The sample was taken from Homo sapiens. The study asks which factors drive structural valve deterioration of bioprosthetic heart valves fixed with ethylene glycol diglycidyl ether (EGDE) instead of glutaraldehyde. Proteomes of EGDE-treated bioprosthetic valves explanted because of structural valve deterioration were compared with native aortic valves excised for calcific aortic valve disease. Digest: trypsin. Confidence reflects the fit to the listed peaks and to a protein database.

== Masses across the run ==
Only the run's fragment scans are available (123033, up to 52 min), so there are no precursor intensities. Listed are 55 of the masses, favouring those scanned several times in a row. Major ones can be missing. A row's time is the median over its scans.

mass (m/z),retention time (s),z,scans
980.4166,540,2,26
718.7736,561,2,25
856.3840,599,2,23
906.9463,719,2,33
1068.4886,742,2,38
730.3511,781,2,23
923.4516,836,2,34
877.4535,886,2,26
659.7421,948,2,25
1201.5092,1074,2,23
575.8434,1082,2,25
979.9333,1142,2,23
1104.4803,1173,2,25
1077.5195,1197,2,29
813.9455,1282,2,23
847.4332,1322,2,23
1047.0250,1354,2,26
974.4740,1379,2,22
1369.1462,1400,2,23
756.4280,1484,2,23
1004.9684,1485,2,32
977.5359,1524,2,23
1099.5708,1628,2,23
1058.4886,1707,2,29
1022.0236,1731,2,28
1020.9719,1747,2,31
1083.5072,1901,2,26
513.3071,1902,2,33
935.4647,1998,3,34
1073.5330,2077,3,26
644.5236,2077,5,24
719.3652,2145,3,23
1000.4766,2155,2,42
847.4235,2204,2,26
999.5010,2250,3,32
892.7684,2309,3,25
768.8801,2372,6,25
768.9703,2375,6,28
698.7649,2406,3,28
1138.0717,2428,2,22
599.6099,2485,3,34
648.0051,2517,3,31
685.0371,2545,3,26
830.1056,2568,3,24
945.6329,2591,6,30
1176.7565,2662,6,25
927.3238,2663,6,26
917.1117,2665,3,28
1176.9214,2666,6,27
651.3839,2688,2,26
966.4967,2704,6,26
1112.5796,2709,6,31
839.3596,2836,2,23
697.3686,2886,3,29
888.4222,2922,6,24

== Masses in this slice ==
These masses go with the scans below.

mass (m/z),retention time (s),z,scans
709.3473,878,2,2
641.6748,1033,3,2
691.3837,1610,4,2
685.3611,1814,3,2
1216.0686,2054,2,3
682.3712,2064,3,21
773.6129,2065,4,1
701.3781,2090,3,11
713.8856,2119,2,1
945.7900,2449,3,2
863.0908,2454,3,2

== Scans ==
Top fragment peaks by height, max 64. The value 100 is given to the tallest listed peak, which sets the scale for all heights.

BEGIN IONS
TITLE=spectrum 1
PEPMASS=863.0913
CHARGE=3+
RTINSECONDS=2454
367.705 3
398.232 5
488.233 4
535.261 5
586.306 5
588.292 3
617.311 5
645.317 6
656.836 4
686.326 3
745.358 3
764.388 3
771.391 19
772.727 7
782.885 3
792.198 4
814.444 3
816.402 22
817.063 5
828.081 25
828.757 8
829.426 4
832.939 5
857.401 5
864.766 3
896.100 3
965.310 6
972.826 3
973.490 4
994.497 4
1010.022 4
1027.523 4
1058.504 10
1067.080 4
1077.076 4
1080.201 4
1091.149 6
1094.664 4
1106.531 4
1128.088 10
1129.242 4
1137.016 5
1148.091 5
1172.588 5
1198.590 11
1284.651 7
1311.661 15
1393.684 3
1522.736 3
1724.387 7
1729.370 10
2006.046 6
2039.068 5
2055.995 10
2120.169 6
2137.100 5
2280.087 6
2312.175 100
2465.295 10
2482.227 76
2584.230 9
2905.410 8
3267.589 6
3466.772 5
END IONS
Peak annotations: 617.311 is y5, 745.358 is y6 +Q, 816.402 is y7 +A, 1058.504 is y9 +NQ, 586.306 is y10^2 +L, 1284.651 is y11 +L, 1128.088 is y19^2, 2312.175 is y20 +G, 771.391 is y20^3, 1148.091 is y20-NH3^2, 857.401 is precursor-NH3^3
Possible sequences:
  [Carbamidomethyl]-SMGGKEDLIWELLNQAQEHFGK	25%

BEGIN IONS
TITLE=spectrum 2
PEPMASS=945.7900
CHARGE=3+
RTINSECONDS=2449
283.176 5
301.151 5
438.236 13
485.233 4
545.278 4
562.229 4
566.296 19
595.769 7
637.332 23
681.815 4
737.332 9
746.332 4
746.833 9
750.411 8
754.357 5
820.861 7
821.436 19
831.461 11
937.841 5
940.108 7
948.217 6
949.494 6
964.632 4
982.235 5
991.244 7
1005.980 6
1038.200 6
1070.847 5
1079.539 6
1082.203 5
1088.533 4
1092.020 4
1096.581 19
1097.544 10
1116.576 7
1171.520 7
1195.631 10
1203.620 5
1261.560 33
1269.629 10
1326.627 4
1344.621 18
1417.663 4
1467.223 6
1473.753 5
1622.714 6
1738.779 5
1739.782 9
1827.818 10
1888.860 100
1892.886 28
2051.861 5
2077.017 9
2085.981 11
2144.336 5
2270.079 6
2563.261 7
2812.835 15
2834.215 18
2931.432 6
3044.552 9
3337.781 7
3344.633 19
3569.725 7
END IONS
Peak annotations: 438.236 is y3 +YQK, 566.296 is y4 +Q, 637.332 is y5 +A, 750.411 is y6 +L, 821.436 is y7 +A, 949.494 is y8 +Q, 1096.581 is y9 +F, 1195.631 is y10 +V, 1473.753 is y12 +FM, 595.769 is b11^2, 1261.560 is b12 +A, 681.815 is b13^2 +T, 820.861 is b15^2 +FM, 1739.782 is b16 +V, 2085.981 is b19 +FQA, 2270.079 is b21 +LA, 1079.539 is y9-NH3, 1344.621 is b13-H2O, 746.332 is b14-H2O^2, 746.833 is b14-NH3^2, 1622.714 is b15-H2O, 940.108 is precursor-NH3^3, 301.151 is int. TQA
Possible sequences:
  RYYGGGYGSTQATFMVFQALAQYQK	90%

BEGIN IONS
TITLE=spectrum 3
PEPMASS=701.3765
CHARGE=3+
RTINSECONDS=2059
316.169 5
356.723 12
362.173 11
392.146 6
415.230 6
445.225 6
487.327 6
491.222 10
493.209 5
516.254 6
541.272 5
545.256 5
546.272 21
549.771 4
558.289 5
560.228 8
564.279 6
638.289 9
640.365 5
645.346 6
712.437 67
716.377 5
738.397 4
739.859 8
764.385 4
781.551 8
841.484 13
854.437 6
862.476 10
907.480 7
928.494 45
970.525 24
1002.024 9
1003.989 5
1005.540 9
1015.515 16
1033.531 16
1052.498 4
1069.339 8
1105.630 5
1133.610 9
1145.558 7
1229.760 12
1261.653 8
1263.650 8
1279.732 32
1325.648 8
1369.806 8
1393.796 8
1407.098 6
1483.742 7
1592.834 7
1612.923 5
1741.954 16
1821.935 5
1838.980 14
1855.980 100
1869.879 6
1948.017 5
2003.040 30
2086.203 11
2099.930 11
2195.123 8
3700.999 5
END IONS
Peak annotations: 487.327 is y4, 712.437 is y6 +PQ, 356.723 is y6^2, 841.484 is y7 +E, 970.525 is y8 +E, 1279.732 is y11 +PLV, 640.365 is y11^2, 1855.980 is y15, 928.494 is y15^2, 2003.040 is y16 +F, 1002.024 is y16^2, 362.173 is b3 +VFD, 491.222 is b4 +E, 638.289 is b5 +F, 1033.531 is b8 +K[Carbamidomethyl]PL, 1261.653 is b10 +VE, 862.476 is y14-NH3^2, 1838.980 is y15-NH3, 1015.515 is b8-H2O, 558.289 is b9-NH3^2, 1005.540 is a8, 392.146 is int. FDE
Possible sequences:
  VFDEFK[Carbamidomethyl]PLVEEPQNLIK	85%

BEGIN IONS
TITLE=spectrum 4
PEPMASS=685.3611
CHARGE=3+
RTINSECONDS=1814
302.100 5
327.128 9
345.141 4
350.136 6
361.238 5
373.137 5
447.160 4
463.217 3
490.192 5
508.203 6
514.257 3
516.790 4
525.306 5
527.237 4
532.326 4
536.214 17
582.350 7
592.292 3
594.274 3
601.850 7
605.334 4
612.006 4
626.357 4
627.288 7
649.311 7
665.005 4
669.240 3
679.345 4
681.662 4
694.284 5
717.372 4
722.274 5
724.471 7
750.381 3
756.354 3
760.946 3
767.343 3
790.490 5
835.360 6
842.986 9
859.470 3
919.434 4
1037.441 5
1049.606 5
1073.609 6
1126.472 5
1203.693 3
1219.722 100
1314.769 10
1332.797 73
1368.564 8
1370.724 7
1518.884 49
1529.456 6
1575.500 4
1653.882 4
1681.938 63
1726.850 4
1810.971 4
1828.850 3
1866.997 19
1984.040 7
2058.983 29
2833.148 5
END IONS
Peak annotations: 679.345 is precursor-H2O^3
Possible sequences:
  RELGVFWTGSGFAVNTSLL	35%

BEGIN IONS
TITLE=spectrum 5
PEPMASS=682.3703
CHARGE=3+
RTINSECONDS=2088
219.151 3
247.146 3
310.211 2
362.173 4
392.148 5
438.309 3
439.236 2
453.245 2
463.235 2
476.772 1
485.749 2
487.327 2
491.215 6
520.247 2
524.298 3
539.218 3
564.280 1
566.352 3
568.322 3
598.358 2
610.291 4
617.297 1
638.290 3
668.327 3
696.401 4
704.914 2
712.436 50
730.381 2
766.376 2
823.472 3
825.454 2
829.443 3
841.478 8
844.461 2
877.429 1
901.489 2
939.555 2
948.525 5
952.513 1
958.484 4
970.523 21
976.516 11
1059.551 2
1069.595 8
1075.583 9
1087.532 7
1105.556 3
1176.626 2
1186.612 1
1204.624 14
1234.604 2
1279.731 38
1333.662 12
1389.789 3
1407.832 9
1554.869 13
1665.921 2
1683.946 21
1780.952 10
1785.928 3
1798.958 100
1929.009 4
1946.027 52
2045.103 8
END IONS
Compared with scan 3, this peptide measures about 57.02 Da lighter. Recurring here: scan 3's b3, b4, b5, y4, y6, y7, y8 and y11. Shifted by that mass: that scan's b8 to 976.516, b10 to 1204.624, y15 to 1798.958, y16 to 1946.027.
Peak annotations: 487.327 is y4, 712.436 is y6 +PQ, 841.478 is y7 +E, 970.523 is y8 +E, 1069.595 is y9 +V, 1279.731 is y11 +PL, 1407.832 is y12 +K, 1554.869 is y13 +F, 1683.946 is y14 +E, 1798.958 is y15 +D, 1946.027 is y16 +F, 247.146 is b2 +VF, 362.173 is b3 +D, 491.215 is b4 +E, 638.290 is b5 +F, 766.376 is b6 +K, 976.516 is b8 +PL, 1075.583 is b9 +V, 1204.624 is b10 +E, 1333.662 is b11 +E, 1785.928 is b15, 598.358 is y5-NH3, 823.472 is y7-H2O, 952.513 is y8-H2O, 1389.789 is y12-H2O, 1665.921 is y14-H2O, 1780.952 is y15-H2O, 1929.009 is y16-NH3, 1186.612 is b10-H2O, 219.151 is a2, 610.291 is a5, 948.525 is a8, 1176.626 is a10, 2045.103 is precursor, 310.211 is int. PLV, 392.148 is int. FDE, 438.309 is int. KPLV, 453.245 is int. PQNL, 539.218 is int. FDEF
Possible sequences:
  VFDEFKPLVEEPQNLIK	99%

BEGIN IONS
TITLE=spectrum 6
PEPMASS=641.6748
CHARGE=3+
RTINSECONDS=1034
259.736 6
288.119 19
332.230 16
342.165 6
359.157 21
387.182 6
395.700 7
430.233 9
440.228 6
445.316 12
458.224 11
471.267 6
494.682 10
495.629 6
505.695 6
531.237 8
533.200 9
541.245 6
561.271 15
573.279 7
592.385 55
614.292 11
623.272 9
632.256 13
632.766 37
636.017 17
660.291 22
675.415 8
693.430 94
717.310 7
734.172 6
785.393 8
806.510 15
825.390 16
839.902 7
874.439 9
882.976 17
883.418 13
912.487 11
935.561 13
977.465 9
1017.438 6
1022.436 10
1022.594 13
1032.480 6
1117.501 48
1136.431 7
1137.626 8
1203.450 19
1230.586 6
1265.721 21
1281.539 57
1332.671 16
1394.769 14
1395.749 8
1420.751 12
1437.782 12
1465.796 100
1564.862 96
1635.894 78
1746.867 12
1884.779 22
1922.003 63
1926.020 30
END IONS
Peak annotations: 332.230 is y2 +K[Carbamidomethyl]K, 445.316 is y3 +I, 592.385 is y4 +F, 693.430 is y5 +T, 806.510 is y6 +I, 935.561 is y7 +E, 1022.594 is y8 +S, 1137.626 is y9 +D, 1265.721 is y10 +K, 1394.769 is y11 +E, 1465.796 is y12 +A, 1564.862 is y13 +V, 1635.894 is y14 +A, 882.976 is y15^2 +E, 288.119 is b3 +TGE, 359.157 is b4 +A, 458.224 is b5 +V, 1117.501 is b11, 1230.586 is b12 +I, 675.415 is y5-H2O, 883.418 is b9-H2O, 430.233 is a5
Possible sequences:
  TGEAVAEKDSEITFIK[Carbamidomethyl]K	70%
  TGEAVAEKDSEITFIKK[Carbamidomethyl]	5%

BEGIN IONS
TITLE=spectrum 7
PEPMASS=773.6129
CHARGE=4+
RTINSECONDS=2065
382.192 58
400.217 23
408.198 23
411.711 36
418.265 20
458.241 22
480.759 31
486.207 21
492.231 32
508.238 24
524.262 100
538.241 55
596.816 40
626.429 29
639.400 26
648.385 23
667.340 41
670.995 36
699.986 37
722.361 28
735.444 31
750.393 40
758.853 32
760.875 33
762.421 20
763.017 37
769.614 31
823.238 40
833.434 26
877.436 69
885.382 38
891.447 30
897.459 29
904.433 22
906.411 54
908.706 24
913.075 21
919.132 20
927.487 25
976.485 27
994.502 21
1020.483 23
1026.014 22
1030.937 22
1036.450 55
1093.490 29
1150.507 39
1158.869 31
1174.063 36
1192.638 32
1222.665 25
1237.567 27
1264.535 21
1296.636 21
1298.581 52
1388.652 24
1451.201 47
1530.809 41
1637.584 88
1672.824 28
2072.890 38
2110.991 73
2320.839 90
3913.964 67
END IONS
Peak annotations: 524.262 is y3 +YWR, 906.411 is y7, 1388.652 is y11, 758.853 is y13^2 +GA, 1451.201 is y26^2, 538.241 is b5, 750.393 is b7 +VL, 1036.450 is y8-NH3
Possible sequences:
  CSPHLVLSALTSDNHGATYAFSGTHYWR	85%

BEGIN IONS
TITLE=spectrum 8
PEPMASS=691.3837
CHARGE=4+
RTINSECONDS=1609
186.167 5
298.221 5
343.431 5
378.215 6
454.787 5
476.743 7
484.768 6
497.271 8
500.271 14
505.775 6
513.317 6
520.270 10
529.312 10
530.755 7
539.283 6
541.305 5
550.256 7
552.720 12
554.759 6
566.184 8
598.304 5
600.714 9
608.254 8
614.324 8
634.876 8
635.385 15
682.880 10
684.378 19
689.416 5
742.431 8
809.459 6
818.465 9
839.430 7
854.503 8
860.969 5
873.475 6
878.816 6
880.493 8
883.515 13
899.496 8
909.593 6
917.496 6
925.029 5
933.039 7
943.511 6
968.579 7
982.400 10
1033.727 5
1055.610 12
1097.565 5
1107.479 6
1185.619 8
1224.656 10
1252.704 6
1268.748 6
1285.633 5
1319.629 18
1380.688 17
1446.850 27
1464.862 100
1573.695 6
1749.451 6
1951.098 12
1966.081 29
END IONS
Peak annotations: 529.312 is y5, 968.579 is y9, 1268.748 is y12 +GDK, 634.876 is y12^2, 1464.862 is y14 +PV, 818.465 is y16^2 +GN, 933.039 is y19^2 +TGA, 1966.081 is y20 +T, 684.378 is b7, 500.271 is b10^2 +LTT, 1446.850 is y14-H2O, 809.459 is y16-H2O^2, 873.475 is y18-H2O^2, 880.493 is b9-H2O, 520.270 is b11-NH3^2, 497.271 is int. PVGDK
Possible sequences:
  AAQKADVLTTGAGNPVGDKLNVITVGPR	90%

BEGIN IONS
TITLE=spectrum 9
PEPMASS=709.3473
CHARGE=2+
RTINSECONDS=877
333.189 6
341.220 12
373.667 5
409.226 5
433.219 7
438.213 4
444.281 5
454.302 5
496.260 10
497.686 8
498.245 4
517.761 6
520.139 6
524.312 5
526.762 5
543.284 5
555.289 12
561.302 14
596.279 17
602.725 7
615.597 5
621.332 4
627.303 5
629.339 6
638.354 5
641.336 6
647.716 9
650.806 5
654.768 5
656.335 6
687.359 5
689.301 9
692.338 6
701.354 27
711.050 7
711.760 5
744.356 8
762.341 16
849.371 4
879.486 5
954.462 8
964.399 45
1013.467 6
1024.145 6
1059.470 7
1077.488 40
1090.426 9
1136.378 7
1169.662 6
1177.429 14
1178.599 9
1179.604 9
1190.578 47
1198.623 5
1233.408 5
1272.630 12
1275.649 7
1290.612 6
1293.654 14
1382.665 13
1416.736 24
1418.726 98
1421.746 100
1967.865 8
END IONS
Peak annotations: 762.341 is y6, 849.371 is y7 +S, 964.399 is y8 +D, 1077.488 is y9 +L, 1190.578 is y10 +L, 341.220 is b3 +VQL, 454.302 is b4 +L, 1059.470 is y9-H2O, 650.806 is y11-H2O^2, 638.354 is b6-H2O
Possible sequences:
  VQLLDSSNQEER	90%

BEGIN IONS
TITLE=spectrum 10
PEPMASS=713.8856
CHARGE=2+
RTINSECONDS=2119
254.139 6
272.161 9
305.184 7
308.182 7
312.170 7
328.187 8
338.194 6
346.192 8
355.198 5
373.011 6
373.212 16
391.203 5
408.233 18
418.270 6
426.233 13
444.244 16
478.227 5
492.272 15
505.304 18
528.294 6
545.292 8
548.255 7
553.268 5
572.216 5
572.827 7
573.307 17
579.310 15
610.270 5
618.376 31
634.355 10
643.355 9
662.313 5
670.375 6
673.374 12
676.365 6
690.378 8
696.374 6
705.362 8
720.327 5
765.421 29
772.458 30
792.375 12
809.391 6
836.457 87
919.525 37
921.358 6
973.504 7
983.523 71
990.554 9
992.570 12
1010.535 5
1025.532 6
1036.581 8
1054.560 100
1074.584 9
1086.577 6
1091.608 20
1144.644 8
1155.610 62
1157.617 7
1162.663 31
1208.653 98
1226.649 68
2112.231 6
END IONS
Peak annotations: 305.184 is y3 +GTK, 418.270 is y4 +L, 505.304 is y5 +S, 618.376 is y6 +L, 765.421 is y7 +M[Oxidation], 836.457 is y8 +A, 983.523 is y9 +F, 492.272 is y9^2, 1054.560 is y10 +A, 1155.610 is y11 +T, 1226.649 is y12 +A, 670.375 is y13^2 +I, 272.161 is b3 +SIA, 373.212 is b4 +T, 444.244 is b5 +A, 809.391 is b8 +FAM[Oxidation], 772.458 is y8-CH4SO, 919.525 is y9-CH4SO, 1091.608 is y11-CH4SO, 1208.653 is y12-H2O, 355.198 is b4-H2O, 426.233 is b5-H2O, 573.307 is b6-H2O, 705.362 is precursor-NH3^2
Possible sequences:
  SIATAFAM[Oxidation]LSLGTK	99%

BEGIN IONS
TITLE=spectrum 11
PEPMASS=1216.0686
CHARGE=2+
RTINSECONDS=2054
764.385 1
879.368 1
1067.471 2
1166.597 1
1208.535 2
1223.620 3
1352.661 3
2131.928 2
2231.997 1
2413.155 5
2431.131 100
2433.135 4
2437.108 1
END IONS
Peak annotations: 764.385 is y7, 1166.597 is y11, 1223.620 is y12 +G, 1352.661 is y13 +E, 2131.928 is y21, 879.368 is b9, 1208.535 is b12 +SLE, 2431.131 is precursor
Possible sequences:
  VTVSC[Carbamidomethyl]SGGMSLEGPSAFLC[Carbamidomethyl]GSSLK	90%

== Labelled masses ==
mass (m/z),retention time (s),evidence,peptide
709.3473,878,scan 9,VQLLDSSNQEER
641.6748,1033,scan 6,TGEAVAEKDSEITFIK[Carbamidomethyl]K (uncertain)
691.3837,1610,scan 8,AAQKADVLTTGAGNPVGDKLNVITVGPR
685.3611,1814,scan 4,RELGVFWTGSGFAVNTSLL (only a guess)
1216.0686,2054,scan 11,VTVSC[Carbamidomethyl]SGGMSLEGPSAFLC[Carbamidomethyl]GSSLK
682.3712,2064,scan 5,VFDEFKPLVEEPQNLIK
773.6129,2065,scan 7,CSPHLVLSALTSDNHGATYAFSGTHYWR
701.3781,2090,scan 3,VFDEFK[Carbamidomethyl]PLVEEPQNLIK
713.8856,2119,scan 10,SIATAFAM[Oxidation]LSLGTK
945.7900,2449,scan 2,RYYGGGYGSTQATFMVFQALAQYQK
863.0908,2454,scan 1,[Carbamidomethyl]-SMGGKEDLIWELLNQAQEHFGK (only a guess)